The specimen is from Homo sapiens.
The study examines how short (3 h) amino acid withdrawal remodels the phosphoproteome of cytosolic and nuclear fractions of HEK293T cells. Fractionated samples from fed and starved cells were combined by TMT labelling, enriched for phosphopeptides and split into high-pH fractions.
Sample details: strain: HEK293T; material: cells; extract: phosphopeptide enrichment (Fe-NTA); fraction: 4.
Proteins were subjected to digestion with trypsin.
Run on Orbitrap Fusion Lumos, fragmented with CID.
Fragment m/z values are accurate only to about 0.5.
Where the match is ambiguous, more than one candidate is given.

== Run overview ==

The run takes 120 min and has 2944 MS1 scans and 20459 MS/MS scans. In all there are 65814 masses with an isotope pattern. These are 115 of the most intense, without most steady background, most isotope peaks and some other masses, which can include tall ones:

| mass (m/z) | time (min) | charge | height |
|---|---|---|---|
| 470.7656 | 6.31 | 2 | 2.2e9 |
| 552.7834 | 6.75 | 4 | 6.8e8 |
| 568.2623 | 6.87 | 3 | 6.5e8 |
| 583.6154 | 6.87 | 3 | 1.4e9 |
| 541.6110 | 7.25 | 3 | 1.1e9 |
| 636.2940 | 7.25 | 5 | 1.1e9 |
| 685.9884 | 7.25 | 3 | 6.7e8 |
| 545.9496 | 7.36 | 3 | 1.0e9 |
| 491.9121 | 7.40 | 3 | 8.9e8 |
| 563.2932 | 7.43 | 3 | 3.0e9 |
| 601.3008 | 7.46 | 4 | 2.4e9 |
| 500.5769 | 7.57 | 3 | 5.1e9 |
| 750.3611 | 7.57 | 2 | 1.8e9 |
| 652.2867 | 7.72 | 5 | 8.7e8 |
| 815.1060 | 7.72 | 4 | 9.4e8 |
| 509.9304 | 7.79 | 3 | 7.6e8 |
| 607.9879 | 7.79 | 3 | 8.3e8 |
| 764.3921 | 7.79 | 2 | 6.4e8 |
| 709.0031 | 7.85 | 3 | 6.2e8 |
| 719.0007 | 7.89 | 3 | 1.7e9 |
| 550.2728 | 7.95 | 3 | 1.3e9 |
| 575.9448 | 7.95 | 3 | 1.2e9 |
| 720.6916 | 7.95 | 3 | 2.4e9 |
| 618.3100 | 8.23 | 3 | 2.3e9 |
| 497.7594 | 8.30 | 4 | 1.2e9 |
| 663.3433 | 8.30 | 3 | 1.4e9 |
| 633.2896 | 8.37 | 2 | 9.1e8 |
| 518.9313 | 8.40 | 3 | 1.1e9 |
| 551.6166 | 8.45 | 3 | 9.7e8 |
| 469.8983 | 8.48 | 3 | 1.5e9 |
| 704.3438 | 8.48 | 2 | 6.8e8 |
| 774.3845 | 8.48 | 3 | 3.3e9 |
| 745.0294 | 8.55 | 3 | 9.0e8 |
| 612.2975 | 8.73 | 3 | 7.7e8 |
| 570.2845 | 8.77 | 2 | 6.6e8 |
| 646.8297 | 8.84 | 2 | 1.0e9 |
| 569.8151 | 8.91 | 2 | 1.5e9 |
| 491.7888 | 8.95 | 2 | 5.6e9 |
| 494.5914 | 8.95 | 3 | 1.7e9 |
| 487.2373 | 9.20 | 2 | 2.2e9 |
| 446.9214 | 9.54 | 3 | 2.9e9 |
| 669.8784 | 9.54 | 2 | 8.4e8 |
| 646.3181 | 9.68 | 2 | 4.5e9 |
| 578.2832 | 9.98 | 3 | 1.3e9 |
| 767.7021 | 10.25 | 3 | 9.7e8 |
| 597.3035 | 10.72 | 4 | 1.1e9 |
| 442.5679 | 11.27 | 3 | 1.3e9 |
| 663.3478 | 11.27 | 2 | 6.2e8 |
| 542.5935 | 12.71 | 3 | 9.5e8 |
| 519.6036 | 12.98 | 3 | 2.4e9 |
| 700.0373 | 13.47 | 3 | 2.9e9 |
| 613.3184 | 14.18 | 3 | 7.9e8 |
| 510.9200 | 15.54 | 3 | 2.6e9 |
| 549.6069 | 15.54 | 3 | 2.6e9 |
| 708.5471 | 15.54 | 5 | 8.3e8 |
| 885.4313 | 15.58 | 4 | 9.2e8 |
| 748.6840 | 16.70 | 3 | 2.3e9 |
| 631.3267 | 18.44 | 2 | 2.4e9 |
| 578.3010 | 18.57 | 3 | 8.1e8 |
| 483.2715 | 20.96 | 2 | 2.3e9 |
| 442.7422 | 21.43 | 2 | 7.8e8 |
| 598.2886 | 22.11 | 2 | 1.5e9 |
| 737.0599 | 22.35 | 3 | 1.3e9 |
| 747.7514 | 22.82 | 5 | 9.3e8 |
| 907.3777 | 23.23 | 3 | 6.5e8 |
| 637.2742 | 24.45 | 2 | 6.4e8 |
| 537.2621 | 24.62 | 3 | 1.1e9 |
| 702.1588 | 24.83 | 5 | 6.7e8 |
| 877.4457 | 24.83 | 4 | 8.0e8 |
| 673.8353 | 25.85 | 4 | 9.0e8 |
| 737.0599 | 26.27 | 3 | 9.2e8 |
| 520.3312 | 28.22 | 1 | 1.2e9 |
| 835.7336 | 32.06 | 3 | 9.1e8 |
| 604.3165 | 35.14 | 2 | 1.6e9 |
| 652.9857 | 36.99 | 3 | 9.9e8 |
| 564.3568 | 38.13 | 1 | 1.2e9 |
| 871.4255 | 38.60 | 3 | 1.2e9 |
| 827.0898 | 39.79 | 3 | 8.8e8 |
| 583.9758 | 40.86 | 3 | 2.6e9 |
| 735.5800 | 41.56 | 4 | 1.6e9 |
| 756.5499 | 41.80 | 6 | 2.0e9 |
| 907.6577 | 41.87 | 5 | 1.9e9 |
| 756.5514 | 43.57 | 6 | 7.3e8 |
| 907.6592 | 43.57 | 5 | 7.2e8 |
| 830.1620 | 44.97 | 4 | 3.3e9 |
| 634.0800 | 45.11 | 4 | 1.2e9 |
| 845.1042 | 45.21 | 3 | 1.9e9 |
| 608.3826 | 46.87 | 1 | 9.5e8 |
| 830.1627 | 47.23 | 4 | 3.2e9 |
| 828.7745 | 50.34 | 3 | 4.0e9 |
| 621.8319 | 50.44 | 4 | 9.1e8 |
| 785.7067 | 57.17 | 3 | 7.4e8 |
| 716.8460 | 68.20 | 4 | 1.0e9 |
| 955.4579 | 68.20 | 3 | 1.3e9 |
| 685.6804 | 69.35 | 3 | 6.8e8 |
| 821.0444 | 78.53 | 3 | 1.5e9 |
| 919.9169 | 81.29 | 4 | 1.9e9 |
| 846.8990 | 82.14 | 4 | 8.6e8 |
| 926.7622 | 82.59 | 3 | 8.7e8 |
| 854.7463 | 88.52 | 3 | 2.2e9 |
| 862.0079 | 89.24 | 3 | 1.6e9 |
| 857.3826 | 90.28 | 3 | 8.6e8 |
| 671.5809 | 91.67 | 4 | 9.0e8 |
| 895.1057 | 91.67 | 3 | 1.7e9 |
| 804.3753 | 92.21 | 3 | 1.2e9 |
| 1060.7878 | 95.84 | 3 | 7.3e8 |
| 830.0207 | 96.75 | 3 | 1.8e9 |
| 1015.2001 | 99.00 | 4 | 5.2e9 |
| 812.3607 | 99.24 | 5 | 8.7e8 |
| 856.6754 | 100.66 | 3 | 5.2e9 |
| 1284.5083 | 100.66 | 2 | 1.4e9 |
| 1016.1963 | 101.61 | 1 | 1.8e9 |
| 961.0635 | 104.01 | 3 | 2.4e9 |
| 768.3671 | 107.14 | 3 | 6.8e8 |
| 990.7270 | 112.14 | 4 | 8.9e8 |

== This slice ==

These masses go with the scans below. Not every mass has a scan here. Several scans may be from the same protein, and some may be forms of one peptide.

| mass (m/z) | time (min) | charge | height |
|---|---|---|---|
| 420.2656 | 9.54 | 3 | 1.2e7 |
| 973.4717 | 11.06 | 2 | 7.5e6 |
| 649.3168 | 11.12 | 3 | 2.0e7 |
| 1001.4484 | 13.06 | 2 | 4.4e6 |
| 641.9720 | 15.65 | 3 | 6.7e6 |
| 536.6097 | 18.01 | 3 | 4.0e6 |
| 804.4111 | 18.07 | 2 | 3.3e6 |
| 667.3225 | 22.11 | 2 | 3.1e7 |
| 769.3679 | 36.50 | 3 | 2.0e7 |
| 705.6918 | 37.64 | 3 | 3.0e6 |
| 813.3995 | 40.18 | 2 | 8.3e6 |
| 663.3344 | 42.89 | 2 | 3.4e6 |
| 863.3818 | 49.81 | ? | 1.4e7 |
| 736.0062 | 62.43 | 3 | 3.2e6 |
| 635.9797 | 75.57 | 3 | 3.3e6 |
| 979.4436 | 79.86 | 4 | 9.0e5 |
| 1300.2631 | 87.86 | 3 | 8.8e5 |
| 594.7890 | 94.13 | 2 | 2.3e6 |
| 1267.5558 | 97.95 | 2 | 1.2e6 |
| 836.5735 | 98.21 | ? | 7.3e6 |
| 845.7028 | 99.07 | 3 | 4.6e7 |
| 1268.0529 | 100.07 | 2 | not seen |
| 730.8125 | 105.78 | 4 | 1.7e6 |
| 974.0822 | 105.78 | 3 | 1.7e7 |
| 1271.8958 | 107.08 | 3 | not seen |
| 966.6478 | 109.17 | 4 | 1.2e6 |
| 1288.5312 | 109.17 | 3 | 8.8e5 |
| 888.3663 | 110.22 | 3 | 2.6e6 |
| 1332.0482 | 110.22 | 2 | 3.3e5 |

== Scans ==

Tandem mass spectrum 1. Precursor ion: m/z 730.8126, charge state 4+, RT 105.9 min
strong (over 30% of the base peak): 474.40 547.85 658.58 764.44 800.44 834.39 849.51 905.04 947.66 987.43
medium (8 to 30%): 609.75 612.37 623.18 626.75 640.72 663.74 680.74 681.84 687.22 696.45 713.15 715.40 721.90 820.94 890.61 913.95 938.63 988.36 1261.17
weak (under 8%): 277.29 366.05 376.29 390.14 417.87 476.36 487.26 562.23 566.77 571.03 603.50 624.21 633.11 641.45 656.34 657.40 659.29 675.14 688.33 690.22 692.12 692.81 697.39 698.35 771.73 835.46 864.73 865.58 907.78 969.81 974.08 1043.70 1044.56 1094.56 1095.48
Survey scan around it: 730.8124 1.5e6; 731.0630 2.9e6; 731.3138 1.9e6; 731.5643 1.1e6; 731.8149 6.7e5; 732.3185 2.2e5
Ion assignments: 390.14 -> y3; 487.26 -> y4; 623.18 -> y10^2; 680.74 -> y11^2; 764.44 -> y12^2; 820.94 -> y13^2; 849.51 -> y14^2; 913.95 -> y15^2; 609.75 -> y15^3; 987.43 -> y16^2; 658.58 -> y16^3; 696.45 -> y17^3; 476.36 -> b2; 687.22 -> b5; 834.39 -> b6; 947.66 -> b7; 474.40 -> b7^2; 1094.56 -> b8; 715.40 -> y12-H3PO4^2; 800.44 -> y14-H3PO4^2; 905.04 -> y15-H2O^2; 938.63 -> y16-H3PO4^2; 547.85 -> y13^3 or b8^2; 612.37 -> b4-H2O or b9^2; 688.33 -> b5 iso1; 835.46 -> b6 iso1; 1095.48 -> b8 iso1
Best candidate: [+229.1629]-DMPGGFLFEGLS[+79.9663]DDEDDFHPNTR [confident]

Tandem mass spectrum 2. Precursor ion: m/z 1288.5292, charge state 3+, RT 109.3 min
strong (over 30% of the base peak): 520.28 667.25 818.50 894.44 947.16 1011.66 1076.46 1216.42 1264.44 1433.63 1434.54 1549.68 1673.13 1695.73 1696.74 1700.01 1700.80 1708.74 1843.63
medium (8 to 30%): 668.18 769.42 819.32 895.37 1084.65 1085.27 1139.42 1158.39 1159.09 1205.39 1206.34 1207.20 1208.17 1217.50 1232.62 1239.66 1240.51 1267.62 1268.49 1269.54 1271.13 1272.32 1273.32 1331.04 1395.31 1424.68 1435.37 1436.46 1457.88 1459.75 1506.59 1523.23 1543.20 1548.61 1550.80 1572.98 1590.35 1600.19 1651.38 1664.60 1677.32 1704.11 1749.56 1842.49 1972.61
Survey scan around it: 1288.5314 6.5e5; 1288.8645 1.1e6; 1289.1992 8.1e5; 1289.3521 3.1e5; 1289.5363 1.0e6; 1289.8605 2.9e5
Ion assignments: 520.28 -> y3; 667.25 -> y4; 894.44 -> y7; 1267.62 -> y10; 1549.68 -> y12; 1664.60 -> y13; 947.16 -> y15^2; 1011.66 -> y16^2; 1085.27 -> y17^2; 1216.42 -> y19^2; 818.50 -> b5; 1076.46 -> b7; 1205.39 -> b8; 1433.63 -> b10; 1548.61 -> b11; 1695.73 -> b12; 1673.13 -> b26^2; 1232.62 -> b18-H2O^2; 1590.35 -> b25-H2O^2; 1158.39 -> y18^2 or b17^2; 668.18 -> y4 iso1; 895.37 -> y7 iso1; 1206.34 -> b8 iso1; 1268.49 -> y10 iso1; 1434.54 -> b10 iso1; 1550.80 -> y12 iso1; 1696.74 -> b12 iso1
Best candidate: [+229.1629]-DDNDEEEEDIDFFEDIDS[+79.9663]DEDEGGLFGSK[+229.1629] [confident]

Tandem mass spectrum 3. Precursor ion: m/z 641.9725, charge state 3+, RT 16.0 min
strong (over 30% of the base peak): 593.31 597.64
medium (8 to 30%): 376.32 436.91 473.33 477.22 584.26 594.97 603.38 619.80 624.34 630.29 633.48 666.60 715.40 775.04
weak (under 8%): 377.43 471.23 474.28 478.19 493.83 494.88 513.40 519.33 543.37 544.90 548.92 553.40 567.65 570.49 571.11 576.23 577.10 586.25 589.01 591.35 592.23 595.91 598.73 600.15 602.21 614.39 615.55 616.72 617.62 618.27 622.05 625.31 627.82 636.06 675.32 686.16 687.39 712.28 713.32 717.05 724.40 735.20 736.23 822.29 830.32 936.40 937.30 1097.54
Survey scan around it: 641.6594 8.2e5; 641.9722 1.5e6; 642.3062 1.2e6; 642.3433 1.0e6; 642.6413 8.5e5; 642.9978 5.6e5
Ion assignments: 376.32 -> y1; 477.22 -> y2; 592.23 -> y3; 594.97 -> y9^2; 735.20 -> b4; 822.29 -> b5; 936.40 -> b7; 666.60 -> b10^2; 775.04 -> b12^2; 619.80 -> y10-H3PO4^2; 675.32 -> b11-H3PO4^2; 715.40 -> b11-H2O^2; 377.43 -> y1 iso1; 478.19 -> y2 iso1; 937.30 -> b7 iso1
Best candidate: [+229.1629]-EQTFSGGTS[+79.9663]QDTK[+229.1629] [leaning]; [+229.1629]-EQTFSGGT[+79.9663]SQDTK[+229.1629] [doubtful]
Same sequence; the site is what is uncertain.

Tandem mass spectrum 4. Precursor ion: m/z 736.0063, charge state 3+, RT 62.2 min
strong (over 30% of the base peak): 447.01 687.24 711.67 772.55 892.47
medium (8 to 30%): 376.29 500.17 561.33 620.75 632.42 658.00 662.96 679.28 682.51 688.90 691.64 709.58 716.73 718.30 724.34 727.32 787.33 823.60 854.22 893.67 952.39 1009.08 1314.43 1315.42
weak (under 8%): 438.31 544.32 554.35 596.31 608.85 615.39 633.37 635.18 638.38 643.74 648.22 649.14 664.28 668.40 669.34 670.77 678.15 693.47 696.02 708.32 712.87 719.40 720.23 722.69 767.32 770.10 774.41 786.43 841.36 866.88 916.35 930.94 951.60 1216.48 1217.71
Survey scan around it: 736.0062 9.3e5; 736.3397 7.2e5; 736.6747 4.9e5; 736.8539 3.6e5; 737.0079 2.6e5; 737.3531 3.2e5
Ion assignments: 376.29 -> y1; 561.33 -> y3; 632.42 -> y4; 892.47 -> y6; 447.01 -> y6^2; 688.90 -> y12^2; 772.55 -> y13^2; 952.39 -> y16^2; 1009.08 -> y17^2; 500.17 -> b4; 1314.43 -> b12; 658.00 -> b12^2; 823.60 -> b15^2; 544.32 -> y3-NH3; 615.39 -> y4-NH3; 1216.48 -> b12-H3PO4; 608.85 -> b12-H3PO4^2; 774.41 -> b15-H3PO4^2; 866.88 -> b17-H3PO4^2; 854.22 -> y14^2 or y15-H3PO4^2; 1315.42 -> b12 iso1
Best candidate: [+42.0106]-M[+15.9949]NPVYS[+79.9663]PGSSGVPYANAK[+229.1629] [fairly confident]

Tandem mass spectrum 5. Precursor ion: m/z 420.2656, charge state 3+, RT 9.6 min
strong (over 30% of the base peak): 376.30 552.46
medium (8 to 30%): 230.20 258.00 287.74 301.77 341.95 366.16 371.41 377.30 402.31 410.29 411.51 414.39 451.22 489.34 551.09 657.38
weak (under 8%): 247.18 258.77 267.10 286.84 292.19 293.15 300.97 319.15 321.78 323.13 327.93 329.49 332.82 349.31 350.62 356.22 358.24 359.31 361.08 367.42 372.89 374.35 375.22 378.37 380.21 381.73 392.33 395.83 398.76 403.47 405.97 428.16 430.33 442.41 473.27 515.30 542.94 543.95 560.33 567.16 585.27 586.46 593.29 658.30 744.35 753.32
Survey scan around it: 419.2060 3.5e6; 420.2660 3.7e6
Ion assignments: 376.30 -> y1; 489.34 -> y2; 560.33 -> y3; 657.38 -> y4; 744.35 -> y5; 451.22 -> y6^2; 515.30 -> b2; 301.77 -> b3^2; 414.39 -> precursor-H2O^3; 377.30 -> y1 iso1; 658.30 -> y4 iso1
Best candidate: [+229.1629]-ERSPALK[+229.1629] [fairly confident]

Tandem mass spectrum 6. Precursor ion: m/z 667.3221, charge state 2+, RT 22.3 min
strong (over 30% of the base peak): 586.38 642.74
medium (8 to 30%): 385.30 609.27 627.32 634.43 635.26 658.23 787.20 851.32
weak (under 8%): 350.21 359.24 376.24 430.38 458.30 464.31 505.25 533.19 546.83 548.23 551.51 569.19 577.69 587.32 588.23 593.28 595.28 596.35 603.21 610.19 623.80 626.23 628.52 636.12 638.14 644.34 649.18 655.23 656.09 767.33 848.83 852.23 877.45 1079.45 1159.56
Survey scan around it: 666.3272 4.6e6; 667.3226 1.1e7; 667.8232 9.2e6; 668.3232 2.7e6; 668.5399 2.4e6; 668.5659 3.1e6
Ion assignments: nothing assigned
Best candidate: not identified

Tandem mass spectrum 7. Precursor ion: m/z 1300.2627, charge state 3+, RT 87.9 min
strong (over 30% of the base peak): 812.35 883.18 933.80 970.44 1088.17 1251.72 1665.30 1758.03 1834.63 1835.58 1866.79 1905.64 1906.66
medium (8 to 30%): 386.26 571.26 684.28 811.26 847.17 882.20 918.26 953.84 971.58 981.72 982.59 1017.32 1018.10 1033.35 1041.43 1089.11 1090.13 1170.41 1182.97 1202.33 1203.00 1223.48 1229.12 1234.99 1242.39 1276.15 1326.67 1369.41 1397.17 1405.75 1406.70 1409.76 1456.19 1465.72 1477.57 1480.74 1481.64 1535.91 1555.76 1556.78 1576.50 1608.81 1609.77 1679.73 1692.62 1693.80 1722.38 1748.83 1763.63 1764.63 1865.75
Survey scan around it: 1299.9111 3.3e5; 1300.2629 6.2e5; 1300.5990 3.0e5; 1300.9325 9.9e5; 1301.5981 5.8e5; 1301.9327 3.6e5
Ion assignments: 386.26 -> y3; 571.26 -> y6; 684.28 -> y7; 812.35 -> y8; 883.18 -> y9; 970.44 -> y10; 1041.43 -> y11; 1326.67 -> y14; 1555.76 -> y17; 1865.75 -> y21; 933.80 -> y21^2; 1033.35 -> y24^2; 1763.63 -> b15; 1834.63 -> b16; 1905.64 -> b17; 1480.74 -> y16-H2O; 1609.77 -> y18-NH3; 1679.73 -> y19-H2O; 1088.17 -> b22-H3PO4^2; 1456.19 -> b30-H2O^2; 1017.32 -> b20-H3PO4^2 or b19^2; 1692.62 -> b14 or y37^2; 971.58 -> y10 iso1; 1481.64 -> y16-H2O iso1; 1556.78 -> y17 iso1; 1764.63 -> b15 iso1; 1906.66 -> b17 iso1
Best candidate: [+229.1629]-MGPPS[+79.9663]PGDDEEEAAAAAGAPAAAGATGDLASAQLGGAPNR [fairly confident]

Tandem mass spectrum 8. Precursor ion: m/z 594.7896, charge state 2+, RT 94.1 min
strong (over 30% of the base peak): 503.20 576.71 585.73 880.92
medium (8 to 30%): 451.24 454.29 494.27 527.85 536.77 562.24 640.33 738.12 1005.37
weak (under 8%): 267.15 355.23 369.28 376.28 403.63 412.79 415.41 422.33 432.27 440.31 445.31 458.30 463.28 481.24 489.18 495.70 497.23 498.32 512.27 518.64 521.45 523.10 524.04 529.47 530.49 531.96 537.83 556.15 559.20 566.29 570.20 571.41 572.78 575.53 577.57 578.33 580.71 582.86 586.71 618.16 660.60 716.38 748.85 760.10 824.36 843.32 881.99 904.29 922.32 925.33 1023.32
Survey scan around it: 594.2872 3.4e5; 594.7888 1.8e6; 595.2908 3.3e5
Ion assignments: 267.15 -> y2; 451.24 -> y4; 618.16 -> y5; 571.41 -> b3; 738.12 -> b4; 922.32 -> b6; 440.31 -> b2-H2O; 640.33 -> b4-H3PO4; 824.36 -> b6-H3PO4; 904.29 -> b6-H2O; 1005.37 -> b7-H2O; 585.73 -> precursor-H2O^2
Best candidate: [+229.1629]-IDIS[+79.9663]PSTF [confident]

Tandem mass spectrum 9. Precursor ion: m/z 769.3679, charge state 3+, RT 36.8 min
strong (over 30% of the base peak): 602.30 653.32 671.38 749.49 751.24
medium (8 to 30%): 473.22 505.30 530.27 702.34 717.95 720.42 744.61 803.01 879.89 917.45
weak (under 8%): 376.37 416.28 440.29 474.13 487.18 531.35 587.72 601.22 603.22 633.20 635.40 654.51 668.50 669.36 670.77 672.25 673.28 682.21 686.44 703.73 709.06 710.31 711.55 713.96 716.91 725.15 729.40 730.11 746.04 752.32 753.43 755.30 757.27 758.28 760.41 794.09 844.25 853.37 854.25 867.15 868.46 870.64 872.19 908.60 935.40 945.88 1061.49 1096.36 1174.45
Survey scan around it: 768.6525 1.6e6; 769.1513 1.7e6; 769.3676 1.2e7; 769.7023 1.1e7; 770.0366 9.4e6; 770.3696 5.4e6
Ion assignments: 416.28 -> y4; 473.22 -> y5; 530.27 -> y6; 601.22 -> y7; 702.34 -> y8; 653.32 -> b12^2; 682.21 -> b13^2; 717.95 -> b14^2; 803.01 -> b16^2; 853.37 -> b17^2; 917.45 -> b19^2; 755.30 -> y9-H2O; 879.89 -> b18-H2O^2; 908.60 -> b19-H2O^2; 474.13 -> y5 iso1; 531.35 -> y6 iso1
Best candidate: [+229.1629]-N[+0.9840]GSPTPAGS[+79.9663]LGGGAVATAGGPGSR [fairly confident]

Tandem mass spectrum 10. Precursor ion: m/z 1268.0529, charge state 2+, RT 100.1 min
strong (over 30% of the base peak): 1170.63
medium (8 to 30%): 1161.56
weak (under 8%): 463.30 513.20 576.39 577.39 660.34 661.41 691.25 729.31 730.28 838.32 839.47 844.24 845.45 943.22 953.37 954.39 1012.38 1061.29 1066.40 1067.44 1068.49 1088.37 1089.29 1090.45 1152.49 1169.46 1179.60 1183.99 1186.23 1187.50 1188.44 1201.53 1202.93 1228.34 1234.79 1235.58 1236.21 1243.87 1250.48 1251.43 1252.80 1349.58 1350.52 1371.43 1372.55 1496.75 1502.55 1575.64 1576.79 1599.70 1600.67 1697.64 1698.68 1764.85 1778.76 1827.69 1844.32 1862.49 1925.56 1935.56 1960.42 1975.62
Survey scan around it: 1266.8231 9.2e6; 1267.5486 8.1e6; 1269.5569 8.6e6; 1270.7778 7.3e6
Ion assignments: 463.30 -> y2; 576.39 -> y3; 838.32 -> y5; 1250.48 -> y9-H3PO4; 729.31 -> b5-H3PO4; 844.24 -> b6-H3PO4; 1169.46 -> b8-NH3; 577.39 -> y3 iso1; 1251.43 -> y9-H3PO4 iso1
Best candidate: [+229.1629]-SPVFS[+79.9663]DEDS[+79.9663]DLDFDISK[+229.1629] selected as M+1 [fairly confident]; [+229.1629]-S[+79.9663]PVFSDEDS[+79.9663]DLDFDISK[+229.1629] selected as M+1 [doubtful]
Same sequence; the site is what is uncertain.

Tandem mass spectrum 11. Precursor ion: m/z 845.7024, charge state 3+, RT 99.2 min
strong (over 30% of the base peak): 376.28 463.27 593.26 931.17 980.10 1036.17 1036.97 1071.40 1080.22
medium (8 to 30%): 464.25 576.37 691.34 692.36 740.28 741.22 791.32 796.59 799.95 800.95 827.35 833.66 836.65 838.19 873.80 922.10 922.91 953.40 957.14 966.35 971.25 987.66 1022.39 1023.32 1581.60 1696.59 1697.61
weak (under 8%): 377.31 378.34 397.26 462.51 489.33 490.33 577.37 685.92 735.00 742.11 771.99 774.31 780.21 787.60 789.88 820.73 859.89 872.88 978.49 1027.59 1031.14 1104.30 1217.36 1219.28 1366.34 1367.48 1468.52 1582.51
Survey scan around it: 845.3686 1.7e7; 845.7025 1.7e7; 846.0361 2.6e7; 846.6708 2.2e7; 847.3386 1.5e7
Ion assignments: 376.28 -> y1; 463.27 -> y2; 576.37 -> y3; 691.34 -> y4; 953.40 -> y6; 397.26 -> b1; 593.26 -> b3; 740.28 -> b4; 1022.39 -> b6; 1468.52 -> b10; 735.00 -> b10^2; 1581.60 -> b11; 791.32 -> b11^2; 1696.59 -> b12; 980.10 -> b14^2; 1036.17 -> b15^2; 1080.22 -> b16^2; 685.92 -> b10-H3PO4^2; 799.95 -> b12-H3PO4^2; 873.80 -> b13-H3PO4^2; 931.17 -> b14-H3PO4^2; 987.66 -> b15-H3PO4^2; 1027.59 -> b15-H2O^2; 1031.14 -> b16-H3PO4^2; 1071.40 -> b16-H2O^2; 377.31 -> y1 iso1; 464.25 -> y2 iso1; 577.37 -> y3 iso1; 741.22 -> b4 iso1; 1582.51 -> b11 iso1; 1697.61 -> b12 iso1
Best candidate: [+229.1629]-S[+79.9663]PVFS[+79.9663]DEDSDLDFDISK[+229.1629] selected as M+1 [tentative]; [+229.1629]-S[+79.9663]PVFSDEDS[+79.9663]DLDFDISK[+229.1629] selected as M+1 [tentative]
Same sequence; the site is what is uncertain.

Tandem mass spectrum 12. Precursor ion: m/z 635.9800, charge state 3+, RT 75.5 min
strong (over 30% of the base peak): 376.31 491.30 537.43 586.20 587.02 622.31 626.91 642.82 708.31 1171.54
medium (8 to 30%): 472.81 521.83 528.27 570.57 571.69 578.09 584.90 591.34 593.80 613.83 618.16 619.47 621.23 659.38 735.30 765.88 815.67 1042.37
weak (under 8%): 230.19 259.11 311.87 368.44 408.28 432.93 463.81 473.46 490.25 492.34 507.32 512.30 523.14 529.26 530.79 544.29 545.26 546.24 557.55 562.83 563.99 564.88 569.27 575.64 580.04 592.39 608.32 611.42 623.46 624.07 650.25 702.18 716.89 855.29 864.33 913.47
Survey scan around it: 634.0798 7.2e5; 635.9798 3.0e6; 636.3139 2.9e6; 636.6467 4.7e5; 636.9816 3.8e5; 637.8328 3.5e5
Ion assignments: 376.31 -> y1; 491.30 -> y2; 622.31 -> y3; 311.87 -> y3^2; 735.30 -> y4; 864.33 -> y5; 432.93 -> y5^2; 913.47 -> b6; 1042.37 -> b7; 521.83 -> b7^2; 1171.54 -> b8; 586.20 -> b8^2; 642.82 -> b9^2; 708.31 -> b10^2; 765.88 -> b11^2; 528.27 -> b3-H2O; 408.28 -> b6-H3PO4^2; 472.81 -> b7-H3PO4^2; 537.43 -> b8-H3PO4^2; 593.80 -> b9-H3PO4^2; 659.38 -> b10-H3PO4^2; 716.89 -> b11-H3PO4^2; 492.34 -> y2 iso1; 623.46 -> y3 iso1
Best candidate: [+229.1629]-TTNSS[+79.9663]LEEIMDK[+229.1629] [doubtful]; [+229.1629]-TTNS[+79.9663]SLEEIMDK[+229.1629] [doubtful]; [+229.1629]-T[+79.9663]TNSSLEEIMDK[+229.1629] [doubtful]; [+229.1629]-TT[+79.9663]NSSLEEIMDK[+229.1629] [doubtful]
Same sequence; the site is what is uncertain.

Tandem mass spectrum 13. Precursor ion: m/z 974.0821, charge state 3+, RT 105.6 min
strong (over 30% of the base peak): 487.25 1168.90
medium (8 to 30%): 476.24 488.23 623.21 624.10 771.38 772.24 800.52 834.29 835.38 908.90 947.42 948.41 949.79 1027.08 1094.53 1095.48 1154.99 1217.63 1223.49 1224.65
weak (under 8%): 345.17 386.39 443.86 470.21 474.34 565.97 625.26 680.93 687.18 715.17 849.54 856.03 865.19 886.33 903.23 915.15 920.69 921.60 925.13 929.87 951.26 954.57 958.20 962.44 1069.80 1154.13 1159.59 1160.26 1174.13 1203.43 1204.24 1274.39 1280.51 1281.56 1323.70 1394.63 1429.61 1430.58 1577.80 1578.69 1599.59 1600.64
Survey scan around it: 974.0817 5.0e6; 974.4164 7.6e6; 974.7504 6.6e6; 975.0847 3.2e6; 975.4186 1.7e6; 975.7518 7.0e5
Same neutral mass as scan 1, in a different charge state and at about the same time. Recurring here: that scan's b5, b6, b7, b8, y4, y10^2, y11^2 and y14^2.
Ion assignments: 487.25 -> y4; 624.10 -> y5; 771.38 -> y6; 886.33 -> y7; 443.86 -> y7^2; 623.21 -> y10^2; 680.93 -> y11^2; 849.54 -> y14^2; 345.17 -> b1; 476.24 -> b2; 687.18 -> b5; 834.29 -> b6; 947.42 -> b7; 1094.53 -> b8; 1280.51 -> b10; 1217.63 -> b19^2; 470.21 -> y4-NH3; 1429.61 -> y12-H3PO4; 715.17 -> y12-H3PO4^2; 1599.59 -> y14-H3PO4; 800.52 -> y14-H3PO4^2; 1174.13 -> y21-H3PO4^2; 1577.80 -> b13-H3PO4; 1168.90 -> b19-H3PO4^2; 1223.49 -> b9 or y21^2; 488.23 -> y4 iso1; 625.26 -> y5 iso1; 835.38 -> b6 iso1; 948.41 -> b7 iso1; 1095.48 -> b8 iso1; 1281.56 -> b10 iso1; 1430.58 -> y12-H3PO4 iso1; 1578.69 -> b13-H3PO4 iso1; 1600.64 -> y14-H3PO4 iso1
Best candidate: [+229.1629]-DMPGGFLFEGLS[+79.9663]DDEDDFHPNTR [confident]

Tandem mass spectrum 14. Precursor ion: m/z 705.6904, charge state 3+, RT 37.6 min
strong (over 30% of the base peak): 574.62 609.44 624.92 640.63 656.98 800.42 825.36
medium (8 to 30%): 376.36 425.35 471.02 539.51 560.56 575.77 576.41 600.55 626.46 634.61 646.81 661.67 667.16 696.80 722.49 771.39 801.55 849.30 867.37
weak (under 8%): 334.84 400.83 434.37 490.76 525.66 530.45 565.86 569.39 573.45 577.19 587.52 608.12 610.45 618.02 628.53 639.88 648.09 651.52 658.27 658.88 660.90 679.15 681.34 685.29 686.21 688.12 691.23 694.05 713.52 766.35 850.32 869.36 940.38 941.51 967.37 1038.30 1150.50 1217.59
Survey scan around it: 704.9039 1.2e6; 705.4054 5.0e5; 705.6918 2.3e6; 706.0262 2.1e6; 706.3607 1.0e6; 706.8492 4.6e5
Ion assignments: 376.36 -> y1; 800.42 -> y5; 400.83 -> y5^2; 967.37 -> y6; 576.41 -> y8^2; 624.92 -> y9^2; 667.16 -> b3; 766.35 -> b4; 867.37 -> b5; 539.51 -> b7^2; 685.29 -> y4-H2O; 869.36 -> y6-H3PO4; 471.02 -> y7-H3PO4^2; 626.46 -> y10-H3PO4^2; 569.39 -> b3-H3PO4; 334.84 -> b4-H3PO4^2; 849.30 -> b5-H2O; 525.66 -> b8-H3PO4^2; 1217.59 -> b9-H3PO4; 609.44 -> b9-H3PO4^2; 722.49 -> b11-H3PO4^2; 574.62 -> b8^2 or y3; 801.55 -> y5 iso1
Best candidate: [+229.1629]-RNS[+79.9663]VTPLAS[+79.9663]PEPTK[+229.1629] [fairly confident]; [+229.1629]-RNSVT[+79.9663]PLAS[+79.9663]PEPTK[+229.1629] [doubtful]
Same sequence; the site is what is uncertain.

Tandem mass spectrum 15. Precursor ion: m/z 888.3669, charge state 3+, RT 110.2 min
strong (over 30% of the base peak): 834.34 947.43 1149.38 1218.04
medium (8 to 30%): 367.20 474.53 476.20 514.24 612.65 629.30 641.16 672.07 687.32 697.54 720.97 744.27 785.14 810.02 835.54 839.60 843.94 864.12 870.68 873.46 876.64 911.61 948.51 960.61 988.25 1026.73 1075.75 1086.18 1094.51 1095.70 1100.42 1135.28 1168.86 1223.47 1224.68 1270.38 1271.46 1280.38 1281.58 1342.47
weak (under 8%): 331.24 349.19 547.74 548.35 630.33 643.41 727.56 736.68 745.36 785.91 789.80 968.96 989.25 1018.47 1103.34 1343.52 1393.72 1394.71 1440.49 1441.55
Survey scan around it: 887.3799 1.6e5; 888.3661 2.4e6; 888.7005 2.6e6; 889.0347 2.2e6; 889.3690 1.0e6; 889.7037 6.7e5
Relative to scan 1, this peptide measures about 257.14 Da lighter. Recurring here: scan 1's b2, b5, b6 and b7. Moved by the same mass, divided by the ion's charge: scan 1's y14^2 to 720.97 (y12^2 here), y15^2 to 785.14 (y13^2 here).
Ion assignments: 367.20 -> y3; 514.24 -> y4; 629.30 -> y5; 744.27 -> y6; 988.25 -> y8; 1103.34 -> y9; 1270.38 -> y10; 1440.49 -> y12; 720.97 -> y12^2; 785.14 -> y13^2; 476.20 -> b2; 630.33 -> b4; 687.32 -> b5; 834.34 -> b6; 947.43 -> b7; 547.74 -> b8^2; 1223.47 -> b9; 641.16 -> b10^2; 1393.72 -> b11; 697.54 -> b11^2; 960.61 -> b15^2; 1075.75 -> b17^2; 1149.38 -> b18^2; 349.19 -> y3-H2O; 643.41 -> y11-H3PO4^2; 1342.47 -> y12-H3PO4; 810.02 -> y14-H3PO4^2; 789.80 -> b13-H3PO4^2; 911.61 -> b15-H3PO4^2; 1026.73 -> b17-H3PO4^2; 1100.42 -> b18-H3PO4^2; 1094.51 -> b8 or y19^2; 745.36 -> y6 iso1; 835.54 -> b6 iso1; 948.51 -> b7 iso1; 989.25 -> y8 iso1; 1271.46 -> y10 iso1; 1343.52 -> y12-H3PO4 iso1; 1441.55 -> y12 iso1
Best candidate: [+229.1629]-DMPGGFLFEGLS[+79.9663]DDEDDFHPN [confident]

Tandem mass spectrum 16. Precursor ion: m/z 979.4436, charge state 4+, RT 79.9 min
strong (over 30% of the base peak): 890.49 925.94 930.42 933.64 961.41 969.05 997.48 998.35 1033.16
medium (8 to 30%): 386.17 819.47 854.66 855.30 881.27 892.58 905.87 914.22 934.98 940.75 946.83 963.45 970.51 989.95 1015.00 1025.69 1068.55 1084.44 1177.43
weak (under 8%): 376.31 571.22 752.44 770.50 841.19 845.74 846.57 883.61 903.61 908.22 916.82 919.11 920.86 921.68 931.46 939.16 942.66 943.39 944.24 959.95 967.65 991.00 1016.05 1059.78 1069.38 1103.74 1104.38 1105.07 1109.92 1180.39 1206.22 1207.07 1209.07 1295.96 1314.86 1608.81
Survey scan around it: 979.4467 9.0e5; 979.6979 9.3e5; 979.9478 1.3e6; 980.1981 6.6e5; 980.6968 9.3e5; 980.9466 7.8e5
Compared with scan 7, the neutral mass is about 15.98 Da heavier. Shared peaks include scan 7's y3, y6, y9, y10, y21^2 and y24^2.
Ion assignments: 386.17 -> y3; 571.22 -> y6; 883.61 -> y9; 970.51 -> y10; 933.64 -> y21^2; 969.05 -> y22^2; 997.48 -> y23^2; 1033.16 -> y24^2; 1068.55 -> y25^2; 1104.38 -> y26^2; 892.58 -> b6; 819.47 -> b13^2; 890.49 -> b15^2; 925.94 -> b16^2; 961.41 -> b17^2; 989.95 -> b18^2; 1209.07 -> b24^2; 1608.81 -> y18-H2O; 959.95 -> y22-H2O^2
Best candidate: [+229.1629]-M[+15.9949]GPPS[+79.9663]PGDDEEEAAAAAGAPAAAGATGDLASAQLGGAPNR [fairly confident]

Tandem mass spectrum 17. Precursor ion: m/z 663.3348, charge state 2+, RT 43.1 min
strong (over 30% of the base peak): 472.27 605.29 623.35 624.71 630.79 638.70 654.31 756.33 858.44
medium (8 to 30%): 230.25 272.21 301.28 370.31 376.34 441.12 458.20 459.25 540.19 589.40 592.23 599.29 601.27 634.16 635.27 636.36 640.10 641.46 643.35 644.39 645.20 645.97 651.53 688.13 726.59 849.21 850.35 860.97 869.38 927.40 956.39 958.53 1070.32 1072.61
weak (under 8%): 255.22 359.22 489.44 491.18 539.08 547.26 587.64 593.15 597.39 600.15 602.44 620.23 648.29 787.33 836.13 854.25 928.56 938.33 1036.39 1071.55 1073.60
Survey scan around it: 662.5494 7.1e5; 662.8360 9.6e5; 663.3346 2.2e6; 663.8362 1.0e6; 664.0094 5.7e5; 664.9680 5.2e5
Ion assignments: 272.21 -> y2; 359.22 -> y3; 472.27 -> y4; 601.27 -> y5; 688.13 -> y6; 787.33 -> y7; 858.44 -> y8; 301.28 -> b1; 539.08 -> b3; 854.25 -> b6; 255.22 -> y2-NH3; 927.40 -> y9-H3PO4; 370.31 -> b2-H3PO4; 441.12 -> b3-H3PO4; 540.19 -> b4-H3PO4; 620.23 -> b4-H2O; 756.33 -> b6-H3PO4; 869.38 -> b7-H3PO4; 956.39 -> b8-H3PO4; 1036.39 -> b8-H2O; 654.31 -> precursor-H2O^2; 928.56 -> y9-H3PO4 iso1
Best candidate: [+229.1629]-AS[+79.9663]AVSELSPR [confident]

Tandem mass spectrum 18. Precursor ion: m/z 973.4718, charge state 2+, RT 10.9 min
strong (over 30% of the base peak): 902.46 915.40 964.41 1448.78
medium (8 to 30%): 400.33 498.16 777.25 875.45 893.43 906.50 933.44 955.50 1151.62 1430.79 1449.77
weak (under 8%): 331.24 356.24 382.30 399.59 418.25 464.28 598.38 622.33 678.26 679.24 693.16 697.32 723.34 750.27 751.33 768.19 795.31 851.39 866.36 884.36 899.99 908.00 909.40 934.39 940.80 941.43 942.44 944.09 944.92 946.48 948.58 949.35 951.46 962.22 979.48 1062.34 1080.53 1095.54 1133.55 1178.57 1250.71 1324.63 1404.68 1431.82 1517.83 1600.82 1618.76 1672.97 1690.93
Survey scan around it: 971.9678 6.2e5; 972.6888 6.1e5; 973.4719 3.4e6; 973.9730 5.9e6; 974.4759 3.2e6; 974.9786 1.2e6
Ion assignments: 464.28 -> y4; 622.33 -> y6; 750.27 -> y8; 851.39 -> y9; 979.48 -> y10; 1080.53 -> y11; 1151.62 -> y12; 1250.71 -> y13; 1448.78 -> y15; 331.24 -> b1; 498.16 -> b2; 795.31 -> b5; 866.36 -> b6; 1095.54 -> b8; 1324.63 -> b11; 1133.55 -> y12-H2O; 1430.79 -> y15-H2O; 1517.83 -> y16-H3PO4; 400.33 -> b2-H3PO4; 598.38 -> b4-H3PO4; 678.26 -> b4-H2O; 697.32 -> b5-H3PO4; 777.25 -> b5-H2O; 949.35 -> b7-H2O; 1178.57 -> b9-H2O; 964.41 -> precursor-H2O^2; 1449.77 -> y15 iso1
Best candidate: [+229.1629]-TS[+79.9663]PTVATQTGASATSTR [confident]

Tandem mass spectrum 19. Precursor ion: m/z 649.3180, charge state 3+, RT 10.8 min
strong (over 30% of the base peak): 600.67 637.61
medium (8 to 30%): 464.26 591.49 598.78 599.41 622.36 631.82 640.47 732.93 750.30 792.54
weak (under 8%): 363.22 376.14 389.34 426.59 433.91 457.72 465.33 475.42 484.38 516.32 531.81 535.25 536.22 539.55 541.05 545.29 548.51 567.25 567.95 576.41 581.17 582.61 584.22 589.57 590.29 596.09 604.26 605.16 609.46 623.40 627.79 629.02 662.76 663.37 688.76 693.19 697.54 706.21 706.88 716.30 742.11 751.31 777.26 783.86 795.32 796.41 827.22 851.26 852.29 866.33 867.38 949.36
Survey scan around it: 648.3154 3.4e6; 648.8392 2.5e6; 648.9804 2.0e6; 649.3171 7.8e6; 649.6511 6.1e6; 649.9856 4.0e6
Same neutral mass as scan 18, in a different charge state and at about the same time. Shared peaks include that scan's b5, b6, y4, y6, y8 and y9.
Ion assignments: 363.22 -> y3; 464.26 -> y4; 535.25 -> y5; 622.36 -> y6; 750.30 -> y8; 851.26 -> y9; 576.41 -> y12^2; 795.32 -> b5; 866.33 -> b6; 598.78 -> b9^2; 792.54 -> b14^2; 604.26 -> y6-H2O; 732.93 -> b13-H2O^2; 465.33 -> y4 iso1; 536.22 -> y5 iso1; 623.40 -> y6 iso1; 751.31 -> y8 iso1; 796.41 -> b5 iso1; 852.29 -> y9 iso1; 867.38 -> b6 iso1
Best candidate: [+229.1629]-TS[+79.9663]PTVATQTGASATSTR [leaning]; [+229.1629]-TSPT[+79.9663]VATQTGASATSTR [doubtful]; [+229.1629]-T[+79.9663]SPTVATQTGASATSTR [doubtful]
Same sequence; the site is what is uncertain.

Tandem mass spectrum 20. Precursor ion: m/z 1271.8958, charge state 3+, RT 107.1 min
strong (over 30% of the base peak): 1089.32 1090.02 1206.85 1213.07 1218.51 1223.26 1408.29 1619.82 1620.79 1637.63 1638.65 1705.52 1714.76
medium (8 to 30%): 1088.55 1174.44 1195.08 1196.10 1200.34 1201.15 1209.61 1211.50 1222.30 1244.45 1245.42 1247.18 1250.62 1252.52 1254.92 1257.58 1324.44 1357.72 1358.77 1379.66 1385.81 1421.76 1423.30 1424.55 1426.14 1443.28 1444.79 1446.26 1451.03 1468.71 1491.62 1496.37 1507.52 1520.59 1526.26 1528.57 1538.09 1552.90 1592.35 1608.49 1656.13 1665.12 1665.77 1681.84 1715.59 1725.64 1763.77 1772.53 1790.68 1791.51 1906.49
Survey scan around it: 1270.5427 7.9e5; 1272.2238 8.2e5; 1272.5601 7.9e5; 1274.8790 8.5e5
Ion assignments: 1592.35 -> y28^2; 1444.79 -> b11; 1608.49 -> b27^2; 1705.52 -> b29-H2O^2; 1357.72 -> y12 or b22^2; 1665.12 -> b28^2 or b29-H3PO4^2
Best candidate: [+229.1629]-SQSVS[+79.9663]PTSFLTISNEGSEES[+79.9663]PC[+57.0215]SADDLLVDPR [doubtful]; [+229.1629]-SQS[+79.9663]VS[+79.9663]PTSFLTISNEGSEESPC[+57.0215]SADDLLVDPR [doubtful]; [+229.1629]-SQSVS[+79.9663]PTS[+79.9663]FLTISNEGSEESPC[+57.0215]SADDLLVDPR [doubtful]
Same sequence; the site is what is uncertain.

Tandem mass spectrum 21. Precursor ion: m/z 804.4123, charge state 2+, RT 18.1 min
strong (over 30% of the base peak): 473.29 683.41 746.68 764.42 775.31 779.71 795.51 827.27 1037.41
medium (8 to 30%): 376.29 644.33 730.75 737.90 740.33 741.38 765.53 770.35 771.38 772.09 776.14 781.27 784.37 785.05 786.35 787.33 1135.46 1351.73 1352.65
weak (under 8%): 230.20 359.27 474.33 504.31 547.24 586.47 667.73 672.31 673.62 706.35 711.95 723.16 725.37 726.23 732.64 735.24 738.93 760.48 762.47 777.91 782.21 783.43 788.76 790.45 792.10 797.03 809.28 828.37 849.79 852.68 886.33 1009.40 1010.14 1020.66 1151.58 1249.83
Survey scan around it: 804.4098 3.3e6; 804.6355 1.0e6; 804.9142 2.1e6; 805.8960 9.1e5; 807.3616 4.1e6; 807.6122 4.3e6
Ion assignments: 376.29 -> y1; 473.29 -> y2; 586.47 -> y3; 683.41 -> y4; 644.33 -> b4; 1151.58 -> y9-H3PO4; 740.33 -> b5-H2O; 741.38 -> b5-NH3; 827.27 -> b6-H3PO4; 1037.41 -> b8-H3PO4; 1135.46 -> b8 or y8; 795.51 -> precursor-H2O^2; 474.33 -> y2 iso1; 828.37 -> b6-H3PO4 iso1
Best candidate: [+229.1629]-ENGNNS[+79.9663]PLPK[+229.1629] [confident]

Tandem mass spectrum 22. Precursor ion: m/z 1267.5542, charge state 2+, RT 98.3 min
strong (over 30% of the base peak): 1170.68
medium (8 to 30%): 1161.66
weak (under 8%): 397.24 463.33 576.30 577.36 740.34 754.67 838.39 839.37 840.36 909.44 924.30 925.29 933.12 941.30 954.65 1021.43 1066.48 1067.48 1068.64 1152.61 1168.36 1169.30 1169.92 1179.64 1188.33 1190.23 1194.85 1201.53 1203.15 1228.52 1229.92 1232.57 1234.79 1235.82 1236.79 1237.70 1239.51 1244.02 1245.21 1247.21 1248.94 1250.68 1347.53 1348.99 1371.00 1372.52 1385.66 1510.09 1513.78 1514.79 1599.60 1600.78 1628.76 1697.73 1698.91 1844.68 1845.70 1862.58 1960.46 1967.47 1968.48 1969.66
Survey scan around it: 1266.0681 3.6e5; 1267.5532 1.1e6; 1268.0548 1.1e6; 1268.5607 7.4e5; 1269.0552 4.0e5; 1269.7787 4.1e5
Ion assignments: 463.33 -> y2; 576.30 -> y3; 838.39 -> y5; 1066.48 -> y7; 397.24 -> b1; 740.34 -> b4; 1250.68 -> y9-H3PO4; 924.30 -> b6-H2O; 1168.36 -> b8-H2O
Best candidate: [+229.1629]-S[+79.9663]PVFSDEDS[+79.9663]DLDFDISK[+229.1629] [tentative]; [+229.1629]-S[+79.9663]PVFS[+79.9663]DEDSDLDFDISK[+229.1629] [doubtful]
Same sequence; the site is what is uncertain.

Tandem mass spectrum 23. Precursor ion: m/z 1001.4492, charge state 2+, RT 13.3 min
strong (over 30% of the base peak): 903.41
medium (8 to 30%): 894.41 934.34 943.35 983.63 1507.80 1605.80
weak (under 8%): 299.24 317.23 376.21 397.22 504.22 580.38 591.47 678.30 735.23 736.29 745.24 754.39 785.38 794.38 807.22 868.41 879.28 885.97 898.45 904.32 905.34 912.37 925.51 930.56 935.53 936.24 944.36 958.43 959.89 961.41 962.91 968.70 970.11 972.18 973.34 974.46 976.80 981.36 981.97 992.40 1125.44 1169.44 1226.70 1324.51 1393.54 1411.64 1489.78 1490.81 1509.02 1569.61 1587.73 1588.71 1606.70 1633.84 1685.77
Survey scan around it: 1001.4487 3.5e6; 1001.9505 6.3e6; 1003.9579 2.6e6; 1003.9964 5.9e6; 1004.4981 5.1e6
Ion assignments: 376.21 -> y1; 735.23 -> y5; 1685.77 -> y13; 317.23 -> b1; 1587.73 -> y13-H3PO4; 794.38 -> y13-H3PO4^2; 397.22 -> b2-NH3; 580.38 -> b4-H3PO4; 905.34 -> b7-H3PO4; 1169.44 -> b9-H3PO4; 992.40 -> precursor-H2O^2; 736.29 -> y5 iso1
Best candidate: [+229.1629]-SPPS[+79.9663]TGS[+79.9663]TYGSSQK[+229.1629] [tentative]; [+229.1629]-SPPS[+79.9663]TGST[+79.9663]YGSSQK[+229.1629] [doubtful]; [+229.1629]-SPPST[+79.9663]GS[+79.9663]TYGSSQK[+229.1629] [doubtful]; [+229.1629]-SPPS[+79.9663]T[+79.9663]GSTYGSSQK[+229.1629] [doubtful]
Same sequence; the site is what is uncertain.

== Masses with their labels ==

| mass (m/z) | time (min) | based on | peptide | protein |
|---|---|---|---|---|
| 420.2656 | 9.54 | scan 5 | [+229.1629]-ERSPALK[+229.1629] | THRAP3 |
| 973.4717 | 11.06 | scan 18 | [+229.1629]-TS[+79.9663]PTVATQTGASATSTR | FAM117B |
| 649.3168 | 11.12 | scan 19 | [+229.1629]-TS[+79.9663]PTVATQTGASATSTR (site uncertain) | FAM117B |
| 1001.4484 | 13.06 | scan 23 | [+229.1629]-SPPS[+79.9663]TGS[+79.9663]TYGSSQK[+229.1629] (only a guess) | THRAP3, if the peptide is right |
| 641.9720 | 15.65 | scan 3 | [+229.1629]-EQTFSGGTS[+79.9663]QDTK[+229.1629] (site uncertain) | THRAP3 |
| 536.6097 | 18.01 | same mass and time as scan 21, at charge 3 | [+229.1629]-ENGNNS[+79.9663]PLPK[+229.1629] | FAM117B |
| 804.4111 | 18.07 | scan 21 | [+229.1629]-ENGNNS[+79.9663]PLPK[+229.1629] | FAM117B |
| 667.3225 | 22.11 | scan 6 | unlabelled | - |
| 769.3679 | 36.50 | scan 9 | [+229.1629]-N[+0.9840]GSPTPAGS[+79.9663]LGGGAVATAGGPGSR | FAM117B |
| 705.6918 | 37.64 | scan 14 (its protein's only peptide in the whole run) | [+229.1629]-RNS[+79.9663]VTPLAS[+79.9663]PEPTK[+229.1629] (site uncertain) | PFKFB3 (rests on one peptide) |
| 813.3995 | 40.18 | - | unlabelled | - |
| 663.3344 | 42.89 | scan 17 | [+229.1629]-AS[+79.9663]AVSELSPR | THRAP3 |
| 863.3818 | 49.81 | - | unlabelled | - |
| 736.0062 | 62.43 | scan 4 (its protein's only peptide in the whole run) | [+42.0106]-M[+15.9949]NPVYS[+79.9663]PGSSGVPYANAK[+229.1629] | FAM168B (rests on one peptide) |
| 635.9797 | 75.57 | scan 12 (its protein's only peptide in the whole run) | [+229.1629]-TTNSS[+79.9663]LEEIMDK[+229.1629] (site uncertain) | VPS13C (rests on one peptide) |
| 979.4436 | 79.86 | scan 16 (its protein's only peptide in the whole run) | [+229.1629]-M[+15.9949]GPPS[+79.9663]PGDDEEEAAAAAGAPAAAGATGDLASAQLGGAPNR | SP3 (rests on one peptide) |
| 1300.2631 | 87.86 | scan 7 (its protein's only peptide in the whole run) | [+229.1629]-MGPPS[+79.9663]PGDDEEEAAAAAGAPAAAGATGDLASAQLGGAPNR | SP3 (rests on one peptide) |
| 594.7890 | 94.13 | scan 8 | [+229.1629]-IDIS[+79.9663]PSTF | THRAP3 |
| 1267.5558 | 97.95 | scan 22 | [+229.1629]-S[+79.9663]PVFSDEDS[+79.9663]DLDFDISK[+229.1629] (site uncertain) | MPHOSPH10 |
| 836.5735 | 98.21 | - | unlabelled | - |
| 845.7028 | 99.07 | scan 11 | [+229.1629]-S[+79.9663]PVFS[+79.9663]DEDSDLDFDISK[+229.1629] selected as M+1 (site uncertain) | MPHOSPH10 |
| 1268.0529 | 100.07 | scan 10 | [+229.1629]-SPVFS[+79.9663]DEDS[+79.9663]DLDFDISK[+229.1629] selected as M+1 (site uncertain) | MPHOSPH10 |
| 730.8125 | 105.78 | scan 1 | [+229.1629]-DMPGGFLFEGLS[+79.9663]DDEDDFHPNTR | UBL7 |
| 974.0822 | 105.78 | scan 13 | [+229.1629]-DMPGGFLFEGLS[+79.9663]DDEDDFHPNTR | UBL7 |
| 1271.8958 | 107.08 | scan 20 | [+229.1629]-SQSVS[+79.9663]PTSFLTISNEGSEES[+79.9663]PC[+57.0215]SADDLLVDPR (only a guess) | FAM117B, if the peptide is right |
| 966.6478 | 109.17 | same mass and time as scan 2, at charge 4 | [+229.1629]-DDNDEEEEDIDFFEDIDS[+79.9663]DEDEGGLFGSK[+229.1629] | MPHOSPH10 |
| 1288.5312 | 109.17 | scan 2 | [+229.1629]-DDNDEEEEDIDFFEDIDS[+79.9663]DEDEGGLFGSK[+229.1629] | MPHOSPH10 |
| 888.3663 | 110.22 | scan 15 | [+229.1629]-DMPGGFLFEGLS[+79.9663]DDEDDFHPN | UBL7 |
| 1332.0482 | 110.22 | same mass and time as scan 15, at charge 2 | [+229.1629]-DMPGGFLFEGLS[+79.9663]DDEDDFHPN | UBL7 |

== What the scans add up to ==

- Scans 1, 13 and 15: 2 peptides of Ubiquitin-like protein 7 (UBL7, Q96S82). These scans cover residues 219-241 of its 380 residues.
- Scans 2, 10, 11 and 22: 2 peptides of U3 small nucleolar ribonucleoprotein protein MPP10 (MPHOSPH10, O00566). These scans cover residues 163-179 and 225-253 of its 681 residues.
- Scans 3, 5, 8 and 17: 4 peptides of Thyroid hormone receptor-associated protein 3 (THRAP3, Q9Y2W1). These scans cover residues 203-215, 236-252 and 679-686 of its 955 residues. Scan 23 may belong here too.
- Scans 9, 18, 19 and 21: 3 peptides of Protein FAM117B (FAM117B, Q6P1L5). These scans cover residues 8-31, 105-121 and 444-453 of its 589 residues. Scan 20 may belong here too.